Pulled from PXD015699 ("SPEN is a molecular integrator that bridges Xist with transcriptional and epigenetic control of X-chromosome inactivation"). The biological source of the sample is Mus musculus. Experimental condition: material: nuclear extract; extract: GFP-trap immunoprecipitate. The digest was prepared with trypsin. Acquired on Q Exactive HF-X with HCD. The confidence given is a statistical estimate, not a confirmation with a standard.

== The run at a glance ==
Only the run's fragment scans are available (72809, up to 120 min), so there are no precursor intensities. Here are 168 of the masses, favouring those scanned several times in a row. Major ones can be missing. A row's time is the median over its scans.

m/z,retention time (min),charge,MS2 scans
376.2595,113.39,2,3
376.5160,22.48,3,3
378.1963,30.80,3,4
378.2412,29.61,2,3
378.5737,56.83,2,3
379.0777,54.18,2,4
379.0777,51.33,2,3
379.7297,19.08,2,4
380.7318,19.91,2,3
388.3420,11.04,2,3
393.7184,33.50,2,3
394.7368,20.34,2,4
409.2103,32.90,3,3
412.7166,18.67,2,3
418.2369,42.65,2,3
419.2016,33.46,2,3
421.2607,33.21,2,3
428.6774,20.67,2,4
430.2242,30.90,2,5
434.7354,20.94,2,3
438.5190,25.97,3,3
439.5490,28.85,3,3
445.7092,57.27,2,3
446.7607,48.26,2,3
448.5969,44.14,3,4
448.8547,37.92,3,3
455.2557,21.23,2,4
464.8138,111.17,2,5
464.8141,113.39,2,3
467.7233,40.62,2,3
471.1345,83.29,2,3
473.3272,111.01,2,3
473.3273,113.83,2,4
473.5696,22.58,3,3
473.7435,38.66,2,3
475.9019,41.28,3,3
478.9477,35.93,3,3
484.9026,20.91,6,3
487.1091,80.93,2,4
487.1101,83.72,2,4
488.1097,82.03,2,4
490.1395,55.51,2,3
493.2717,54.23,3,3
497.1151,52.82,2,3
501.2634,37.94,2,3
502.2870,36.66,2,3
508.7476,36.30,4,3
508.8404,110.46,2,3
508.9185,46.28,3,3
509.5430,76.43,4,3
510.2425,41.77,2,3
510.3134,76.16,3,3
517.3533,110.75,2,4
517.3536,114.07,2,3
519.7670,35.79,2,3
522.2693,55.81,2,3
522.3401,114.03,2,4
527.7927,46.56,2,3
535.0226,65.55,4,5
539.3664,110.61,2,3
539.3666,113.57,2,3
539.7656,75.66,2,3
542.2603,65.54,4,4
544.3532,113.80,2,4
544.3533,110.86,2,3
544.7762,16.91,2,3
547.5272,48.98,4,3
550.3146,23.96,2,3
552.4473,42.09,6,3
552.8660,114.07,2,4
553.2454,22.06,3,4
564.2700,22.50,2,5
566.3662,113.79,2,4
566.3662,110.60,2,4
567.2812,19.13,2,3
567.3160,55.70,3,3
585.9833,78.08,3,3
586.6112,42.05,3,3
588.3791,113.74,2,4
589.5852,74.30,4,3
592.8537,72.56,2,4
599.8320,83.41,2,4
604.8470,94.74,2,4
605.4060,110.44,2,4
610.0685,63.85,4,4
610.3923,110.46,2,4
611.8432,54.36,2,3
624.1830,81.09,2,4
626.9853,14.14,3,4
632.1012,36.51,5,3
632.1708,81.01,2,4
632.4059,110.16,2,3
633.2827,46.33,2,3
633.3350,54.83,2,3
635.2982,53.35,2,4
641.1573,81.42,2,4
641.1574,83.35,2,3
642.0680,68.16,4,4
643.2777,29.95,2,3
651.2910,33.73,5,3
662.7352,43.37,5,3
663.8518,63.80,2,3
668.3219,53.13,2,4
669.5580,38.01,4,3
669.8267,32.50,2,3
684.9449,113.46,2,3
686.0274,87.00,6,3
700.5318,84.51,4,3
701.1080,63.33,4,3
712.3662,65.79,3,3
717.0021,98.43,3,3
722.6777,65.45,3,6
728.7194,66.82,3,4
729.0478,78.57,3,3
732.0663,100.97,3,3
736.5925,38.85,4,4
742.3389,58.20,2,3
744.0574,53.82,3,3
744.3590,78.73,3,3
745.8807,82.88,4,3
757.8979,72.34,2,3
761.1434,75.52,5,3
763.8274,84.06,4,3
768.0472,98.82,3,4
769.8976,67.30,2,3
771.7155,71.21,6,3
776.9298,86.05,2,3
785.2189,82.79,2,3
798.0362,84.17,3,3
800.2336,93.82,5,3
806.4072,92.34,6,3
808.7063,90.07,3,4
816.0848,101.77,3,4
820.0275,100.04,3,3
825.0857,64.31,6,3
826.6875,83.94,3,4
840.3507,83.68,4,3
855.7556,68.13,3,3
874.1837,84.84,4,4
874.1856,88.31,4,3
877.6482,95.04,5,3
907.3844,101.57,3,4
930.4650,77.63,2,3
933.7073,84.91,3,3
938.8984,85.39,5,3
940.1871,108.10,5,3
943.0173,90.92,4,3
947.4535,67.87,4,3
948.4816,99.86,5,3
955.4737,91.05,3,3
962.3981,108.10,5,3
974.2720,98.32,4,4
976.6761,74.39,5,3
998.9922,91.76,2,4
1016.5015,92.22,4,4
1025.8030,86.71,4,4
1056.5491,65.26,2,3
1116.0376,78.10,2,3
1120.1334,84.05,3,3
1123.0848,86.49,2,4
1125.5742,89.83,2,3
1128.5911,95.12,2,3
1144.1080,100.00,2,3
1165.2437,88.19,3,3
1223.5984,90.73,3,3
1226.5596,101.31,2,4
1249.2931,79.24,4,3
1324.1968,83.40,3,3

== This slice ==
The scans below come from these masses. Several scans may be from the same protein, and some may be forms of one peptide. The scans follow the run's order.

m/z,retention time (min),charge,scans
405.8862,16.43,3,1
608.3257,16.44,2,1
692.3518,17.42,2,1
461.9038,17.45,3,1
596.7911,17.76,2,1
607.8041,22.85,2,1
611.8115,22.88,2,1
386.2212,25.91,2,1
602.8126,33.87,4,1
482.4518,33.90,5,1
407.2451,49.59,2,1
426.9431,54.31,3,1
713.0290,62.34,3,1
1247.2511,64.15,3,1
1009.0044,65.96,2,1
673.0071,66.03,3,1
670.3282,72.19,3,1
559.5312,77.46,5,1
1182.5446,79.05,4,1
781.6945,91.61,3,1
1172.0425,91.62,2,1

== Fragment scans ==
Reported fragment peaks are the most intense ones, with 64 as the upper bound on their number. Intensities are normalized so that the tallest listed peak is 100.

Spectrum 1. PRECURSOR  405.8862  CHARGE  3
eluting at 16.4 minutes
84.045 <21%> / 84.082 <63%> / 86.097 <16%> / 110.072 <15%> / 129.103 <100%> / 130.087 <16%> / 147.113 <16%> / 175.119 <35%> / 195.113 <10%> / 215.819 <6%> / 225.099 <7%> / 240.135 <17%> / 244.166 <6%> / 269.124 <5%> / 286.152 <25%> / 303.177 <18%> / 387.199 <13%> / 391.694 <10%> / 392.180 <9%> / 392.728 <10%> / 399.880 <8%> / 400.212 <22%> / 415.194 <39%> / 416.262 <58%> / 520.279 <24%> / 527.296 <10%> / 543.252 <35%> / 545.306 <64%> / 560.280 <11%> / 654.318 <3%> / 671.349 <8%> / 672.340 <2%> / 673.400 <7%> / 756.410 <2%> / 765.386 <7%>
Hits:
  REEQKELQR | 0.99
Protein: Nitric oxide synthase-interacting protein (Nosip, Q9D6T0)
Peak assignments: 84.045 is immonium E-H2O, 84.082 is immonium K-NH3, 86.097 is immonium L/I, 175.119 is y1, 269.124 is b2-NH3, 286.152 is b2, 303.177 is y2, 387.199 is a3, 391.694 is b6-H2O^2, 399.880 is parent-H2O^3, 400.212 is parent-NH3^3, 415.194 is b3, 416.262 is y3, 527.296 is y4-H2O, 543.252 is b4, 545.306 is y4, 654.318 is b5-NH3, 671.349 is b5, 673.400 is y5

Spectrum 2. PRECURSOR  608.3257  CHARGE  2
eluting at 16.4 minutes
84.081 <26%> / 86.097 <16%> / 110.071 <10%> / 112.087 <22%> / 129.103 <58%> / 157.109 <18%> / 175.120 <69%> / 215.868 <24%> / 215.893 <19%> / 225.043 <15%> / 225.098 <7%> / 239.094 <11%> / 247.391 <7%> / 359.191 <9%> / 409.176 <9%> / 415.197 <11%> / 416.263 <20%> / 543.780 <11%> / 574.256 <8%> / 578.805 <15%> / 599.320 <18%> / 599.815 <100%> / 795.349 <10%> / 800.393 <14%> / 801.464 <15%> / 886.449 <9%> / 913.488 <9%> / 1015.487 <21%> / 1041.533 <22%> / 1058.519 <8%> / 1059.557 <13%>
The same neutral mass as scan 1, at another charge and at about the same time. Shared peaks include that scan's b3, y1 and y3.
Hits:
  REEQKELQR | 0.98
Protein: Nitric oxide synthase-interacting protein (Nosip, Q9D6T0)
Peak assignments: 84.081 is immonium K-NH3, 86.097 is immonium L/I, 112.087 is immonium R-NH3, 157.109 is y1-H2O, 175.120 is y1, 415.197 is b3, 416.263 is y3, 599.320 is parent-H2O^2, 599.815 is parent-NH3^2, 800.393 is b6, 801.464 is y6, 913.488 is b7, 1041.533 is b8, 1059.557 is y8

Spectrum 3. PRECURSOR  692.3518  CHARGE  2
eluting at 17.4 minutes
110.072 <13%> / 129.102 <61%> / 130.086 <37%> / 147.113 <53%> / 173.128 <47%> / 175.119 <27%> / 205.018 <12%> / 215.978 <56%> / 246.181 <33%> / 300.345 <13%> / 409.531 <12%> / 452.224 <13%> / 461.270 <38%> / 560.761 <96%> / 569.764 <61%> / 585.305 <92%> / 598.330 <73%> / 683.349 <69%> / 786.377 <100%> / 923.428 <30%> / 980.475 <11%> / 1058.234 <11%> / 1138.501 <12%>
Hits:
  VDSVRNDHGGTVK | 0.90
Protein: Paired amphipathic helix protein Sin3a (Sin3a, Q60520)
Peak assignments: 110.072 is immonium H, 129.102 is y1-H2O, 130.086 is y1-NH3, 147.113 is y1, 246.181 is y2, 461.270 is y5, 560.761 is b11-H2O^2, 569.764 is b11^2, 585.305 is y11^2, 598.330 is y6, 683.349 is parent-H2O^2, 786.377 is b7, 923.428 is b8

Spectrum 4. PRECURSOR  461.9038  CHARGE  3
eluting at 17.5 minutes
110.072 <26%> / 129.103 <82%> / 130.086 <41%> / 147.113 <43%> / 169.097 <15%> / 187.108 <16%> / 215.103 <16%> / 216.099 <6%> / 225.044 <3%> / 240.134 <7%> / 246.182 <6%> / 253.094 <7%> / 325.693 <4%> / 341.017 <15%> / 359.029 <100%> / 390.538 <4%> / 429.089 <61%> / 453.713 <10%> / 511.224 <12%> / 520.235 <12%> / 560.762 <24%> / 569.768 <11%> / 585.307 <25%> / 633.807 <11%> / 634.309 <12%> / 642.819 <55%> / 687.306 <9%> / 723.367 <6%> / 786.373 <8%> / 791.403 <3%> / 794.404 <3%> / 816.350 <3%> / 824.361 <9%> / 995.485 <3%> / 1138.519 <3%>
Same neutral mass as scan 3, at another charge and at about the same time. The peaks in common include scan 3's b7, b11^2, y1, y2 and y11^2.
Hits:
  VDSVRNDHGGTVK | 0.90
Protein: Paired amphipathic helix protein Sin3a (Sin3a, Q60520)
Peak assignments: 110.072 is immonium H, 129.103 is y1-H2O, 130.086 is y1-NH3, 147.113 is y1, 187.108 is a2, 215.103 is b2, 216.099 is GGT internal, 246.182 is y2, 253.094 is DH internal, 390.538 is y11^3, 560.762 is b11-H2O^2, 569.768 is b11^2, 585.307 is y11^2, 633.807 is y12-H2O^2, 634.309 is y12-NH3^2, 642.819 is y12^2, 786.373 is b7, 1138.519 is b11

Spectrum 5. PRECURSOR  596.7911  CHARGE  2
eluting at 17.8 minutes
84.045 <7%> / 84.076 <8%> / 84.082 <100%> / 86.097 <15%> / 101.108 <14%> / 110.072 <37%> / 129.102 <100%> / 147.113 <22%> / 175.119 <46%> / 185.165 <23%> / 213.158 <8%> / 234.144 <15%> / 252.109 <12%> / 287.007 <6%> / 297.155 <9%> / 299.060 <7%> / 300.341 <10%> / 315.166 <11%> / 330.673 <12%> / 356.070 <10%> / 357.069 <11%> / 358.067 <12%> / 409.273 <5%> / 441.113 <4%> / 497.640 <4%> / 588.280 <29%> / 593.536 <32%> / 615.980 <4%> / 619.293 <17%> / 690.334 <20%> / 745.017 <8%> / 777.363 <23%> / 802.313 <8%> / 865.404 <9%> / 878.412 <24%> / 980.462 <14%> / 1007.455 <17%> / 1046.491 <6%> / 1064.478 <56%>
Hits:
  KGETSAANMQR | 0.99
Protein: DNA ligase (Lig1, Q3U4X8)
Peak assignments: 84.045 is immonium E-H2O, 84.082 is immonium K-NH3, 101.108 is a1, 175.119 is y1, 297.155 is b3-H2O, 315.166 is b3, 588.280 is parent-NH3^2, 619.293 is y5, 690.334 is y6, 777.363 is y7, 878.412 is y8, 1007.455 is y9, 1064.478 is y10

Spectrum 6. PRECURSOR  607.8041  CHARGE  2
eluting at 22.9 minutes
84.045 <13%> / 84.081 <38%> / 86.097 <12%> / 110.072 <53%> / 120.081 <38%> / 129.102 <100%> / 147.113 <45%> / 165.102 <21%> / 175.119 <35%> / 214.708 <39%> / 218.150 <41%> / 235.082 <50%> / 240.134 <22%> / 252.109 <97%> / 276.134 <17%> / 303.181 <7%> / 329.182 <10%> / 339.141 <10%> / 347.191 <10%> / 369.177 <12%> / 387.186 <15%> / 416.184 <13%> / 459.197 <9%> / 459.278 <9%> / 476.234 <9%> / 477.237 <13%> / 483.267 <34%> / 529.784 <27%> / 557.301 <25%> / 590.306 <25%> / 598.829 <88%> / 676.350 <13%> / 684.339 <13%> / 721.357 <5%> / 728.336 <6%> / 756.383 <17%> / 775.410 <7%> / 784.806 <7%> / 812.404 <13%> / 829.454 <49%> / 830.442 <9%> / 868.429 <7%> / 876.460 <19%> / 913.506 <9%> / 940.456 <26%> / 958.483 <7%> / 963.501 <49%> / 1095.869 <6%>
Hits:
  NHSTVTVEEAK | 0.99
Protein: Tripartite motif-containing protein 29 (Trim29, Q8R2Q0)
Peak assignments: 84.045 is immonium E-H2O, 84.081 is immonium K-NH3, 110.072 is immonium H, 129.102 is y1-H2O, 147.113 is y1, 218.150 is y2, 235.082 is b2-NH3, 252.109 is b2, 329.182 is y3-H2O, 339.141 is b3, 347.191 is y3, 476.234 is y4, 557.301 is y5-H2O, 676.350 is y6, 721.357 is b7-H2O, 775.410 is y7, 868.429 is b8, 876.460 is y8, 963.501 is y9

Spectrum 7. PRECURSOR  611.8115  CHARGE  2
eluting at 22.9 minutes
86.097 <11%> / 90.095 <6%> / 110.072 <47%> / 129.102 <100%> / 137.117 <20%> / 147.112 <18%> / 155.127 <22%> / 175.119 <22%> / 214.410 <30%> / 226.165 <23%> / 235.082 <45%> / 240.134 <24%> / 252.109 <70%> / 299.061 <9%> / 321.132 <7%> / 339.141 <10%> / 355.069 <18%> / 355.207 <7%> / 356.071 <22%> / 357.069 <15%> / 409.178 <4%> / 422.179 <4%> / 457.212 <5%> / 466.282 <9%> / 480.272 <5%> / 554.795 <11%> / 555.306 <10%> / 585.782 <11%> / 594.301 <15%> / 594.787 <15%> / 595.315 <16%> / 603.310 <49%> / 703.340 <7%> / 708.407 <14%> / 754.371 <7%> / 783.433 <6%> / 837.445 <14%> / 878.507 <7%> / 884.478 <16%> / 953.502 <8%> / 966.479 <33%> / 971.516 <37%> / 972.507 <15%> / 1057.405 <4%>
Against scan 6, the neutral mass is about 8.01 Da heavier. Shared peaks include scan 6's b2 and b3. Moved by the same mass: scan 6's y1 to 155.127, y2 to 226.165, y3 to 355.207, y7 to 783.433, y8 to 884.478.
Hits:
  NHSTVTVEEAK[Label:13C(6)15N(2)] | 0.99
Protein: Tripartite motif-containing protein 29 (Trim29, Q8R2Q0)
Peak assignments: 110.072 is immonium H, 137.117 is y1-H2O, 155.127 is y1, 226.165 is y2, 235.082 is b2-NH3, 252.109 is b2, 321.132 is b3-H2O, 339.141 is b3, 355.207 is y3, 422.179 is b4-H2O, 554.795 is y10^2, 783.433 is y7, 884.478 is y8, 953.502 is y9-H2O, 971.516 is y9

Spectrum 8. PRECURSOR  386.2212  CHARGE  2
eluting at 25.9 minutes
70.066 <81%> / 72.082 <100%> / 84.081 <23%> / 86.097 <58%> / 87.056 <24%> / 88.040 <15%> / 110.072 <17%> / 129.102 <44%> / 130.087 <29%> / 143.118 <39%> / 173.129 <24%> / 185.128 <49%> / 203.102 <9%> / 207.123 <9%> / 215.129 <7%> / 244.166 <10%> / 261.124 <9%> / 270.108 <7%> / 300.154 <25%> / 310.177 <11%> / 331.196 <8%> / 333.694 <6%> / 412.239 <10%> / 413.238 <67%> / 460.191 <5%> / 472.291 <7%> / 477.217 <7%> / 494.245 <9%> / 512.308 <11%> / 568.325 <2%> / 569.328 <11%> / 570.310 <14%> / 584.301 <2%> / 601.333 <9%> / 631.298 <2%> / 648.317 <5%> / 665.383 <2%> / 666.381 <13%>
Hits: unidentified

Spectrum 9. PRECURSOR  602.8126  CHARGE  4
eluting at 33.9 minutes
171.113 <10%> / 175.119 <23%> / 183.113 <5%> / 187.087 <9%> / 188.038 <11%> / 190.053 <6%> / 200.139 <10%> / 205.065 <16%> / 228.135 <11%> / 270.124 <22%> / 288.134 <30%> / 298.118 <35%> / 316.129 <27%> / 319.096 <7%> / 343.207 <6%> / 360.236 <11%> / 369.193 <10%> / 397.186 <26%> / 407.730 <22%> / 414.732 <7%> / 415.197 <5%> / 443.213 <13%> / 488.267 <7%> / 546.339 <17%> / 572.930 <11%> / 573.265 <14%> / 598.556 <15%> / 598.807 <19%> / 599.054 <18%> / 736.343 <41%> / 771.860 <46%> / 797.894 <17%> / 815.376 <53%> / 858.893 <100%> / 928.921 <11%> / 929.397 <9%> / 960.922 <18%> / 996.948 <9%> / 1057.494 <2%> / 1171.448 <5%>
Hits:
  RQEEGERPIELQEERPSAVR | 0.60
Protein: Probable ATP-dependent RNA helicase DHX40 (Dhx40, Q6PE54), if the peptide is right
Peak assignments: 175.119 is y1, 343.207 is y6^2, 397.186 is b3-NH3, 407.730 is y7^2, 443.213 is b7^2, 598.556 is parent-NH3^4, 598.807 is parent-NH3^4 13C, 599.054 is parent-NH3^4 13C2, 797.894 is b13^2

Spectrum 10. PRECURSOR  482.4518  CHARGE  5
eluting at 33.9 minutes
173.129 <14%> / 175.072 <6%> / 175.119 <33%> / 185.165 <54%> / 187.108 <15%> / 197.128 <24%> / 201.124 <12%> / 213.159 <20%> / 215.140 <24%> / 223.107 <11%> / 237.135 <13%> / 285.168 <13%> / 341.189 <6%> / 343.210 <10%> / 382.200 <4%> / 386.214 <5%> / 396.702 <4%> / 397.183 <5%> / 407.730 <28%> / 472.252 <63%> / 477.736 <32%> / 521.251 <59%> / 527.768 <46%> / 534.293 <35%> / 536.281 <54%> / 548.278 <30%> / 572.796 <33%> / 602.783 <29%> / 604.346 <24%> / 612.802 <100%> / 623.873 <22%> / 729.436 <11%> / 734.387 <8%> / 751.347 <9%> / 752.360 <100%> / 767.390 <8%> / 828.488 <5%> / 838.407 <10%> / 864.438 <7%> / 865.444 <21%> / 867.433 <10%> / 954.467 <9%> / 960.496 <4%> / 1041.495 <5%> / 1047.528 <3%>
Hits:
  RQEEGERPIELQEERPSAVR | 0.90
Protein: Probable ATP-dependent RNA helicase DHX40 (Dhx40, Q6PE54)
Peak assignments: 175.119 is y1, 285.168 is b2, 343.210 is y6^2, 386.214 is a3, 397.183 is b3-NH3, 407.730 is y7^2, 472.252 is y8^2, 527.768 is y9-NH3^2, 536.281 is y9^2, 548.278 is b9^2, 612.802 is b10^2

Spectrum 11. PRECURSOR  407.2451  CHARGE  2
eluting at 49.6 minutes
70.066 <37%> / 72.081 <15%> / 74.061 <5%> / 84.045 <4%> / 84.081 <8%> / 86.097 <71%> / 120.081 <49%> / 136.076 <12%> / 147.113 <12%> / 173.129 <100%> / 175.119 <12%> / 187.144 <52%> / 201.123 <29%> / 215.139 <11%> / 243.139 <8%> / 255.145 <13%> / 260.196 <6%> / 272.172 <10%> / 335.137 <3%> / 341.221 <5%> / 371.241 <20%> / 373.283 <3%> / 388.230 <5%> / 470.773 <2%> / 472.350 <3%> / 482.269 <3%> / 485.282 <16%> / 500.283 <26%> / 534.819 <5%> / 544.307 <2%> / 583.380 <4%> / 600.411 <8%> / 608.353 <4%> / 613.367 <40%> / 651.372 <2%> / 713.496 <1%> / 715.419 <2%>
Hits:
  SLLEVPR | 0.99
Protein: Pleckstrin homology domain-containing family A member 7 (Plekha7, Q3UIL6)
Peak assignments: 70.066 is immonium P, 72.081 is immonium V, 84.045 is immonium E-H2O, 86.097 is immonium L/I, 173.129 is a2, 175.119 is y1, 201.123 is b2, 255.145 is y2-NH3, 272.172 is y2, 371.241 is y3, 482.269 is y4-H2O, 500.283 is y4, 613.367 is y5

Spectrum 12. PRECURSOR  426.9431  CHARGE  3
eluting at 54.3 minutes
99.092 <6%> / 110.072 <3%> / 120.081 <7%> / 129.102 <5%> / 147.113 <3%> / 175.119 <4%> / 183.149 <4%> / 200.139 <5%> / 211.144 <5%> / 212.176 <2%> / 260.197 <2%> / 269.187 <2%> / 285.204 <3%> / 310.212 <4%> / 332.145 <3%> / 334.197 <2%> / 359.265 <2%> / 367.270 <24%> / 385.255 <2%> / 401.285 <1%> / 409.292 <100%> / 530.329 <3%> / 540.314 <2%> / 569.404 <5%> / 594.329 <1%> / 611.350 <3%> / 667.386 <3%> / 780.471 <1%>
Hits:
  KNPSIAVPIVLK | 0.90
Protein: Paired amphipathic helix protein Sin3a (Sin3a, Q60520)
Peak assignments: 129.102 is y1-H2O, 147.113 is y1, 260.197 is y2, 285.204 is y5^2, 359.265 is y3, 540.314 is b5, 569.404 is y5, 594.329 is b6-NH3, 611.350 is b6
Likely also present: NLNGTLHELLR/3 at m/z 427.24, with 175.119 is y1, 401.285 is y3, 530.329 is y4, 667.386 is y5, 780.471 is y6

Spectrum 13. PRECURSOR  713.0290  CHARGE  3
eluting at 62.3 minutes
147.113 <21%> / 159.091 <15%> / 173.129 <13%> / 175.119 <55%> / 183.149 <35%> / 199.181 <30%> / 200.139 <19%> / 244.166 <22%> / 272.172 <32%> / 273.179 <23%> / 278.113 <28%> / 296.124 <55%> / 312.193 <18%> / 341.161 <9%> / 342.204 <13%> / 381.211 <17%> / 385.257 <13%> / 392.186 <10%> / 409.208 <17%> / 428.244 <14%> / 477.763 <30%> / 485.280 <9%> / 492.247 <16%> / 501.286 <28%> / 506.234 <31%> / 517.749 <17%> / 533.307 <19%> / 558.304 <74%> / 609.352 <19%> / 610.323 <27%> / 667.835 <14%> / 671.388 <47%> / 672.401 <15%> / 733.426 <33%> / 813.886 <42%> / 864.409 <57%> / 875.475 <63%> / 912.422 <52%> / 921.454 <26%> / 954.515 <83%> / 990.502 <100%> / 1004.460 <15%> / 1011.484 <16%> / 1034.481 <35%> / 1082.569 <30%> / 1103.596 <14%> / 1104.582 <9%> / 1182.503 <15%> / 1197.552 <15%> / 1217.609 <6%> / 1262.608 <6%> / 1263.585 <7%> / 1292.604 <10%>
Hits:
  KFKENDASNIDGFLGPWAK | 0.99
Protein: Pre-mRNA-processing factor 17 (Cdc40, Q9DC48)
Peak assignments: 147.113 is y1, 159.091 is immonium W, 200.139 is y2-H2O, 341.161 is GPW internal, 501.286 is y4, 517.749 is b9^2, 533.307 is b4, 558.304 is y5, 671.388 is y6, 875.475 is y8, 990.502 is y9, 1034.481 is b9, 1103.596 is y10, 1262.608 is b11

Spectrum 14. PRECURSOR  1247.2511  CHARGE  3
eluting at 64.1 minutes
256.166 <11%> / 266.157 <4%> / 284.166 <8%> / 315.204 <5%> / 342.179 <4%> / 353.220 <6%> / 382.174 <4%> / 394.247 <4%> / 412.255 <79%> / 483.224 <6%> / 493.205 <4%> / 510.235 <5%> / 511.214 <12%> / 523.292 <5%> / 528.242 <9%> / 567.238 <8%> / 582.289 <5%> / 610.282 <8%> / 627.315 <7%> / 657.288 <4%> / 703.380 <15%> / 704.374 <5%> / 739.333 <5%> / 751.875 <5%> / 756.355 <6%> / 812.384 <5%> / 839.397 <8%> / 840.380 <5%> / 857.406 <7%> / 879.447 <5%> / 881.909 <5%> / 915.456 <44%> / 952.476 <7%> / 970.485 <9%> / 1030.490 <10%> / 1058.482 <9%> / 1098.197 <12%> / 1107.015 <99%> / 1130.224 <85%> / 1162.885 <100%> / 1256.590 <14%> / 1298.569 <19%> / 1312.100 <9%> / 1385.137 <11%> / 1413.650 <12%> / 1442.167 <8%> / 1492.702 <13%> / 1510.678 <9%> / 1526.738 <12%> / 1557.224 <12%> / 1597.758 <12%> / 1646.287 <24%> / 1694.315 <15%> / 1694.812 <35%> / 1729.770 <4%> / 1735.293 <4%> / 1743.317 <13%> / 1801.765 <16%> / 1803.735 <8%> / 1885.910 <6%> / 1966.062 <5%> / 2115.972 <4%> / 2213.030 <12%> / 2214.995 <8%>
Hits:
  VGANGEVETLEQGELPPQEDSSWQKDPDYQPPAK isolated at M+1 | 0.90
Protein: Transcriptional repressor CTCF (Ctcf, Q61164)
Peak assignments: 315.204 is y3, 342.179 is b4, 382.174 is b5-NH3, 394.247 is y4-H2O, 412.255 is y4, 510.235 is b6-H2O, 511.214 is b6-NH3, 523.292 is y5-NH3, 528.242 is b6, 610.282 is b7-NH3, 627.315 is b7, 703.380 is y6, 739.333 is b8-NH3, 756.355 is b8, 839.397 is b9-H2O, 840.380 is b9-NH3, 857.406 is b9, 915.456 is y8, 952.476 is b10-H2O, 970.485 is b10, 1030.490 is y9, 1058.482 is y18^2, 1107.015 is y19^2, 1256.590 is y22^2, 1312.100 is y23-NH3^2, 1385.137 is y24^2, 1413.650 is b14, 1526.738 is b15, 1597.758 is y28-NH3^2, 2115.972 is y18, 2213.030 is y19

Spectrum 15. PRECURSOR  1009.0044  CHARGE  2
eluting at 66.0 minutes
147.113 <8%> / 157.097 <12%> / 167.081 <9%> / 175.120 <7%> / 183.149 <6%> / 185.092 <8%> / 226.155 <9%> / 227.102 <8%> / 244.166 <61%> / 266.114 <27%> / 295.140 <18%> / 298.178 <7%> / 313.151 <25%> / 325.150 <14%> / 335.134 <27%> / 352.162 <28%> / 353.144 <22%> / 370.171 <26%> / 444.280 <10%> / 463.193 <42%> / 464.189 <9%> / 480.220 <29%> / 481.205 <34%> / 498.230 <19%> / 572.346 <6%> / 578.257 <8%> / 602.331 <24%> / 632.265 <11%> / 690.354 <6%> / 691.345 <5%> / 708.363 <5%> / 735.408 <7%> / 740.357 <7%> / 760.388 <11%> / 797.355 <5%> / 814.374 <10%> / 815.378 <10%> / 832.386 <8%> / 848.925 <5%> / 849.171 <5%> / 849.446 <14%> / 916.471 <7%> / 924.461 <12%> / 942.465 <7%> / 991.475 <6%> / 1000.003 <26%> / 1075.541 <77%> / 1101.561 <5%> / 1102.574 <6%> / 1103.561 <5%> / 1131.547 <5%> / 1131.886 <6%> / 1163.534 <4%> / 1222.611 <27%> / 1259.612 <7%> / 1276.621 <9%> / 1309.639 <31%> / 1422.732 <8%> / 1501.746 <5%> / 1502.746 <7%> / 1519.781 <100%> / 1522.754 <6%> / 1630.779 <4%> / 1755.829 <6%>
Hits:
  QGPSQPLSFPENYQSLPK | 0.99
Protein: Pleckstrin homology domain-containing family A member 7 (Plekha7, Q3UIL6)
Peak assignments: 147.113 is y1, 157.097 is PS-CO internal, 167.081 is PS-H2O internal, 185.092 is PS internal, 226.155 is y2-H2O, 227.102 is PE internal, 244.166 is y2, 266.114 is b3-NH3, 295.140 is PSQ-H2O internal, 298.178 is PLS internal, 313.151 is PSQ internal, 352.162 is b4-H2O, 353.144 is b4-NH3, 370.171 is b4, 444.280 is y4, 480.220 is b5-H2O, 481.205 is b5-NH3, 498.230 is b5, 572.346 is y5, 578.257 is b6-NH3, 632.265 is PENYQ internal, 690.354 is b7-H2O, 691.345 is b7-NH3, 708.363 is b7, 735.408 is y6, 760.388 is y13^2, 849.446 is y7, 916.471 is y16^2, 924.461 is b9-H2O, 942.465 is b9, 1000.003 is parent-H2O^2, 1075.541 is y9, 1222.611 is y10, 1309.639 is y11, 1422.732 is y12, 1502.746 is y13-NH3, 1519.781 is y13, 1755.829 is b16-H2O

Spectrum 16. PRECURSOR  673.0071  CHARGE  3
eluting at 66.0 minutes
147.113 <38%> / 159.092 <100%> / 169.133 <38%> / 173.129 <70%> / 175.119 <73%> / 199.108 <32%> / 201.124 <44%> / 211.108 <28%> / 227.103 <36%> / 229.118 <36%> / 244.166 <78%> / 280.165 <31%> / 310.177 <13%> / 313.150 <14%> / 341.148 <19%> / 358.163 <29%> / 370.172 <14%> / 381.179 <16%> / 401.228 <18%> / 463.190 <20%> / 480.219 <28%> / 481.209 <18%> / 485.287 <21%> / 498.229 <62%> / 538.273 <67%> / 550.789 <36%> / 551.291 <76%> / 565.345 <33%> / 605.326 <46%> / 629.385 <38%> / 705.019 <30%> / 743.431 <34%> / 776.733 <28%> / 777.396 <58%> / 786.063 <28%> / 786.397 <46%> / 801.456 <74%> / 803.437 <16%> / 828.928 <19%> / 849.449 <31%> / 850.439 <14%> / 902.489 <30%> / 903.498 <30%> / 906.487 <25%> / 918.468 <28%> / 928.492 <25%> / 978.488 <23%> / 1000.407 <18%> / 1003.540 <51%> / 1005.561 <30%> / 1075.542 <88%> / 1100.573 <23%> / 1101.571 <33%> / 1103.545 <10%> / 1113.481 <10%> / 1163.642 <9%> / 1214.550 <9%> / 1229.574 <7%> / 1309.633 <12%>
Same neutral mass as scan 15, at another charge and at about the same time. The peaks in common include scan 15's b4, b5, y1, y2, y7, y9 and y11.
Hits:
  QGPSQPLSFPENYQSLPK | 0.90
Protein: Pleckstrin homology domain-containing family A member 7 (Plekha7, Q3UIL6)
Peak assignments: 147.113 is y1, 244.166 is y2, 313.150 is PSQ internal, 370.172 is b4, 480.219 is b5-H2O, 498.229 is b5, 538.273 is y9^2, 849.449 is y7, 978.488 is y8, 1075.542 is y9, 1309.633 is y11

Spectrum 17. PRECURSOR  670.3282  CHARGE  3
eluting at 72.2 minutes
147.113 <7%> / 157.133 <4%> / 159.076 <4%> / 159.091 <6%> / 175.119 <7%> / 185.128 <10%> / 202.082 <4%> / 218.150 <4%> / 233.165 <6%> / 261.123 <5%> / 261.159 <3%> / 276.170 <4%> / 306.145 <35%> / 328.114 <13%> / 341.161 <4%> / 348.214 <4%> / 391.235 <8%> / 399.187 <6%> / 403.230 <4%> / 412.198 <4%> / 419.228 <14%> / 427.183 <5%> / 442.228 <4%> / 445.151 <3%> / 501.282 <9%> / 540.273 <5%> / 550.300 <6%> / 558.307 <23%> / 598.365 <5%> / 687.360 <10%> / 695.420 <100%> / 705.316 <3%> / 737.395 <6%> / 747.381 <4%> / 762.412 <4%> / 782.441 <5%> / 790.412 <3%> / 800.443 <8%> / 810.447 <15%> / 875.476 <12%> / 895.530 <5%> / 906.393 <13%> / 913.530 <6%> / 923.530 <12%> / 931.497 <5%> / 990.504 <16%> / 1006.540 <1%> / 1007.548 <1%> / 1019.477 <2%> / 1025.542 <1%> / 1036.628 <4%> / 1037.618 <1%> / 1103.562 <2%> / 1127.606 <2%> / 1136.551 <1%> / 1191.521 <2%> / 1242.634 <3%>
Against scan 13, the neutral mass is about 128.10 Da lighter. The peaks in common include that scan's y1, y4, y5, y8 and y9. Shifted by that mass: scan 13's b9 to 906.393 (b8 here).
Hits:
  FKENDASNIDGFLGPWAK | 0.99
Protein: Pre-mRNA-processing factor 17 (Cdc40, Q9DC48)
Peak assignments: 147.113 is y1, 159.091 is immonium W, 218.150 is y2, 276.170 is b2, 341.161 is GPW internal, 412.198 is GPWA internal, 501.282 is y4, 558.307 is y5, 705.316 is b6, 875.476 is y8, 906.393 is b8, 990.504 is y9, 1019.477 is b9, 1191.521 is b11

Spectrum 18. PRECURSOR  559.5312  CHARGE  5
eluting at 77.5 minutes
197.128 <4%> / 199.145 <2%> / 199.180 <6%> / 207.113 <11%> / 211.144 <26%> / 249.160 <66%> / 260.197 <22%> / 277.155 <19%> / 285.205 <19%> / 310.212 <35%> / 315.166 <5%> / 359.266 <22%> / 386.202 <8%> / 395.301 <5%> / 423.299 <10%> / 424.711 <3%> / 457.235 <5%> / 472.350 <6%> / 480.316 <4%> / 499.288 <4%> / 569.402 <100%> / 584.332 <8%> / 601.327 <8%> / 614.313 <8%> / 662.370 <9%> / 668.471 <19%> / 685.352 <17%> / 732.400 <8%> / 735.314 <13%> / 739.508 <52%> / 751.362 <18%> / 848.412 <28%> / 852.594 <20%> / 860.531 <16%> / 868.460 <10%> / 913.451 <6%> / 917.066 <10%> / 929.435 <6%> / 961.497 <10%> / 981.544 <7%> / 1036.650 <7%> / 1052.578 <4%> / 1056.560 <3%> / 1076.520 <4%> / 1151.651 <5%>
Against scan 12, the neutral mass is about 1514.81 Da heavier. The peaks in common include scan 12's y2, y3, y5 and y5^2.
Hits:
  IYADKAADIIDGLRKNPSIAVPIVLK | 0.90
Protein: Paired amphipathic helix protein Sin3a (Sin3a, Q60520)
Peak assignments: 197.128 is VP internal, 211.144 is PI internal, 249.160 is a2, 260.197 is y2, 277.155 is b2, 285.205 is y5^2, 310.212 is VPI internal, 315.166 is ADK internal, 359.266 is y3, 386.202 is ADKA internal, 423.299 is PIVL internal, 424.711 is b8^2, 472.350 is y4, 569.402 is y5, 668.471 is y6, 739.508 is y7, 848.412 is b8, 852.594 is y8, 860.531 is y16^2, 917.066 is y17^2, 961.497 is b9

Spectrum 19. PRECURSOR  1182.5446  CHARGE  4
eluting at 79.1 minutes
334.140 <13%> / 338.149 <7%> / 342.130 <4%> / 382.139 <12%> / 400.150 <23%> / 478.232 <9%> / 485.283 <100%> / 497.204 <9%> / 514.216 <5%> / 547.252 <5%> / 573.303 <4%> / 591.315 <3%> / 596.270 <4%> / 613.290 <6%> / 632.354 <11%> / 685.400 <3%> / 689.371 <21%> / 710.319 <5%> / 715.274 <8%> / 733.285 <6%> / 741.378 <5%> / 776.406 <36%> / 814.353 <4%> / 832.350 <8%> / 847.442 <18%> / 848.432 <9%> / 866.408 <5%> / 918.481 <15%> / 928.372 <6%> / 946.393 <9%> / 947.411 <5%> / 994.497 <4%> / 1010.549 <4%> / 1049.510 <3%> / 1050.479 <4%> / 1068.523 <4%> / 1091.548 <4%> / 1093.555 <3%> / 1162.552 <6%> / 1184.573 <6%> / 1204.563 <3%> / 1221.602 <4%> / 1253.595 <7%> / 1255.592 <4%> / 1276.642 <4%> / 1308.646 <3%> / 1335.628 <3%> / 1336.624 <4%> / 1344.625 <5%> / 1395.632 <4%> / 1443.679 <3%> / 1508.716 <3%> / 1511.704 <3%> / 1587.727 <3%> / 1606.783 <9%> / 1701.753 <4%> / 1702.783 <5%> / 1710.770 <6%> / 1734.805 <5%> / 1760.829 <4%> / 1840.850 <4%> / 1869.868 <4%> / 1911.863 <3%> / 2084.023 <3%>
Hits: unassigned

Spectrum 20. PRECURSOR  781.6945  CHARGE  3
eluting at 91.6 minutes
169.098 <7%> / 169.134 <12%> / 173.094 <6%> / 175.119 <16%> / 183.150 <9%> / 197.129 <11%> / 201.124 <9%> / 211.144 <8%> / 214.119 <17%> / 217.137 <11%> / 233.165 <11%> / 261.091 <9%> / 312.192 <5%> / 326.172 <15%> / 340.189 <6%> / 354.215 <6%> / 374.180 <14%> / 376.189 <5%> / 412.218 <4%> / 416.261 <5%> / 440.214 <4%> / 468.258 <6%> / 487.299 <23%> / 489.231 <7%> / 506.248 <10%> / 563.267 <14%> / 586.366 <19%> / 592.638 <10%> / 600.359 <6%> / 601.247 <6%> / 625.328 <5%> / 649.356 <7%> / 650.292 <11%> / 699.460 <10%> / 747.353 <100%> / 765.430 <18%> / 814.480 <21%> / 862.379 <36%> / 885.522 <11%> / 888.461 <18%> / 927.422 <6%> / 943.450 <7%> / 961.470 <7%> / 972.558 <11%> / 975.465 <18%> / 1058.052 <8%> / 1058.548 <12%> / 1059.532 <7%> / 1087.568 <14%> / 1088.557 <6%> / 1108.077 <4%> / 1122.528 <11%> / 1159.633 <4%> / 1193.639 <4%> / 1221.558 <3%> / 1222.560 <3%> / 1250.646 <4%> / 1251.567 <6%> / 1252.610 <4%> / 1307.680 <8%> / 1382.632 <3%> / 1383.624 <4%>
Hits:
  VNPVEYSTAMEFLDPSGPMMK | 0.99
Protein: Sphingomyelin phosphodiesterase 4 (Smpd4, Q6ZPR5)
Peak assignments: 214.119 is b2, 326.172 is PVE internal, 374.180 is y7^2, 376.189 is FLD internal, 440.214 is NPVE internal, 489.231 is PVEY internal, 506.248 is y4, 563.267 is y5, 601.247 is PSGPMM internal, 650.292 is y6, 747.353 is y7, 862.379 is y8, 943.450 is b9-H2O, 961.470 is b9, 975.465 is y9, 1122.528 is y10, 1221.558 is b11, 1222.560 is b11 13C, 1251.567 is y11, 1382.632 is y12, 1383.624 is y12 13C

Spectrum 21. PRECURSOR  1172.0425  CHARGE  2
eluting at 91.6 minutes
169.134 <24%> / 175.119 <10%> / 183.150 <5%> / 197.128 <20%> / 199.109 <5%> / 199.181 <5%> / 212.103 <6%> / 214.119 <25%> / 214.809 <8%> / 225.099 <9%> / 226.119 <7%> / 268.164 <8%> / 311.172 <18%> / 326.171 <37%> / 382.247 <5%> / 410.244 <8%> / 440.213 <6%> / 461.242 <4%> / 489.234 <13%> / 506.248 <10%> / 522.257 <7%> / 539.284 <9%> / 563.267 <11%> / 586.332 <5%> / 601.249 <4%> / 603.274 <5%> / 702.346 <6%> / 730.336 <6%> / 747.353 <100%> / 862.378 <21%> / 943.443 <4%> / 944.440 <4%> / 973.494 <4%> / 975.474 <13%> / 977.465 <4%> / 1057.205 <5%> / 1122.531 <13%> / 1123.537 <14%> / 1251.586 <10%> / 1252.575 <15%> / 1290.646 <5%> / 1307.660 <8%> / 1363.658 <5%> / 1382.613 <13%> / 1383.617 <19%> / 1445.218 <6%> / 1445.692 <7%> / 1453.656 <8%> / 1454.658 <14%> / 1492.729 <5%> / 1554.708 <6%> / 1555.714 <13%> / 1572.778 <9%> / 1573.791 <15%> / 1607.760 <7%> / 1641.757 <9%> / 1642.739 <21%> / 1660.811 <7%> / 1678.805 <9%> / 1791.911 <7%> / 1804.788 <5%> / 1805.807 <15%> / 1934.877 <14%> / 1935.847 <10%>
The same neutral mass as scan 20, at another charge and at about the same time. Shared peaks include scan 20's y4, y5, y7, y8, y9, y10, y11 and y12.
Hits:
  VNPVEYSTAMEFLDPSGPMMK | 0.99
Protein: Sphingomyelin phosphodiesterase 4 (Smpd4, Q6ZPR5)
Peak assignments: 169.134 is PV-CO internal, 197.128 is PV internal, 212.103 is NP internal, 214.119 is b2, 311.172 is b3, 326.171 is PVE internal, 382.247 is a4, 410.244 is b4, 440.213 is NPVE internal, 489.234 is PVEY internal, 506.248 is y4, 522.257 is b5-NH3, 539.284 is b5, 563.267 is y5, 601.249 is PSGPMM internal, 702.346 is b6, 730.336 is y7-NH3, 747.353 is y7, 862.378 is y8, 943.443 is b9-H2O, 944.440 is b9-NH3, 975.474 is y9, 1122.531 is y10, 1123.537 is y10 13C, 1251.586 is y11, 1382.613 is y12, 1383.617 is y12 13C, 1453.656 is y13, 1554.708 is y14, 1641.757 is y15, 1804.788 is y16, 1934.877 is b18

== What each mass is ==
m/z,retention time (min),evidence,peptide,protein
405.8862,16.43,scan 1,REEQKELQR,Nosip
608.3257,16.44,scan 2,REEQKELQR,Nosip
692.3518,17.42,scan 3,VDSVRNDHGGTVK,Sin3a
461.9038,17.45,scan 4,VDSVRNDHGGTVK,Sin3a
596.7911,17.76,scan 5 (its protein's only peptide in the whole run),KGETSAANMQR,Lig1 (rests on one peptide)
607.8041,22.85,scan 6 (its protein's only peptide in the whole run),NHSTVTVEEAK,Trim29 (rests on one peptide)
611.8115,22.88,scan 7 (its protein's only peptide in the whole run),NHSTVTVEEAK[Label:13C(6)15N(2)],Trim29 (rests on one peptide)
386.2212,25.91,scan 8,unknown,-
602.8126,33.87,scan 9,RQEEGERPIELQEERPSAVR (uncertain),"Dhx40, if the peptide is right"
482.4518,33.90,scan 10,RQEEGERPIELQEERPSAVR,Dhx40
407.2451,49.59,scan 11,SLLEVPR,Plekha7
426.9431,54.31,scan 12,KNPSIAVPIVLK,Sin3a
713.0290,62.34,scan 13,KFKENDASNIDGFLGPWAK,Cdc40
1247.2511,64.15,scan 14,VGANGEVETLEQGELPPQEDSSWQKDPDYQPPAK isolated at M+1,Ctcf
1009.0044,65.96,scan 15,QGPSQPLSFPENYQSLPK,Plekha7
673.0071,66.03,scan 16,QGPSQPLSFPENYQSLPK,Plekha7
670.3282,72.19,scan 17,FKENDASNIDGFLGPWAK,Cdc40
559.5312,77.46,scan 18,IYADKAADIIDGLRKNPSIAVPIVLK,Sin3a
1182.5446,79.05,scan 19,unknown,-
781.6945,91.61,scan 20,VNPVEYSTAMEFLDPSGPMMK,Smpd4
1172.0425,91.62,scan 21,VNPVEYSTAMEFLDPSGPMMK,Smpd4

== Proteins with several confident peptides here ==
- Scans 3, 4, 12 and 18: 3 peptides of Paired amphipathic helix protein Sin3a (Sin3a, Q60520). These scans cover residues 397-409 and 673-698 of its 1274 residues.
- Scans 11, 15 and 16: 2 peptides of Pleckstrin homology domain-containing family A member 7 (Plekha7, Q3UIL6). These scans cover residues 455-472 and 553-559 of its 1118 residues.
- Scans 13 and 17: 2 peptides of Pre-mRNA-processing factor 17 (Cdc40, Q9DC48). These scans cover residues 180-198 of its 579 residues.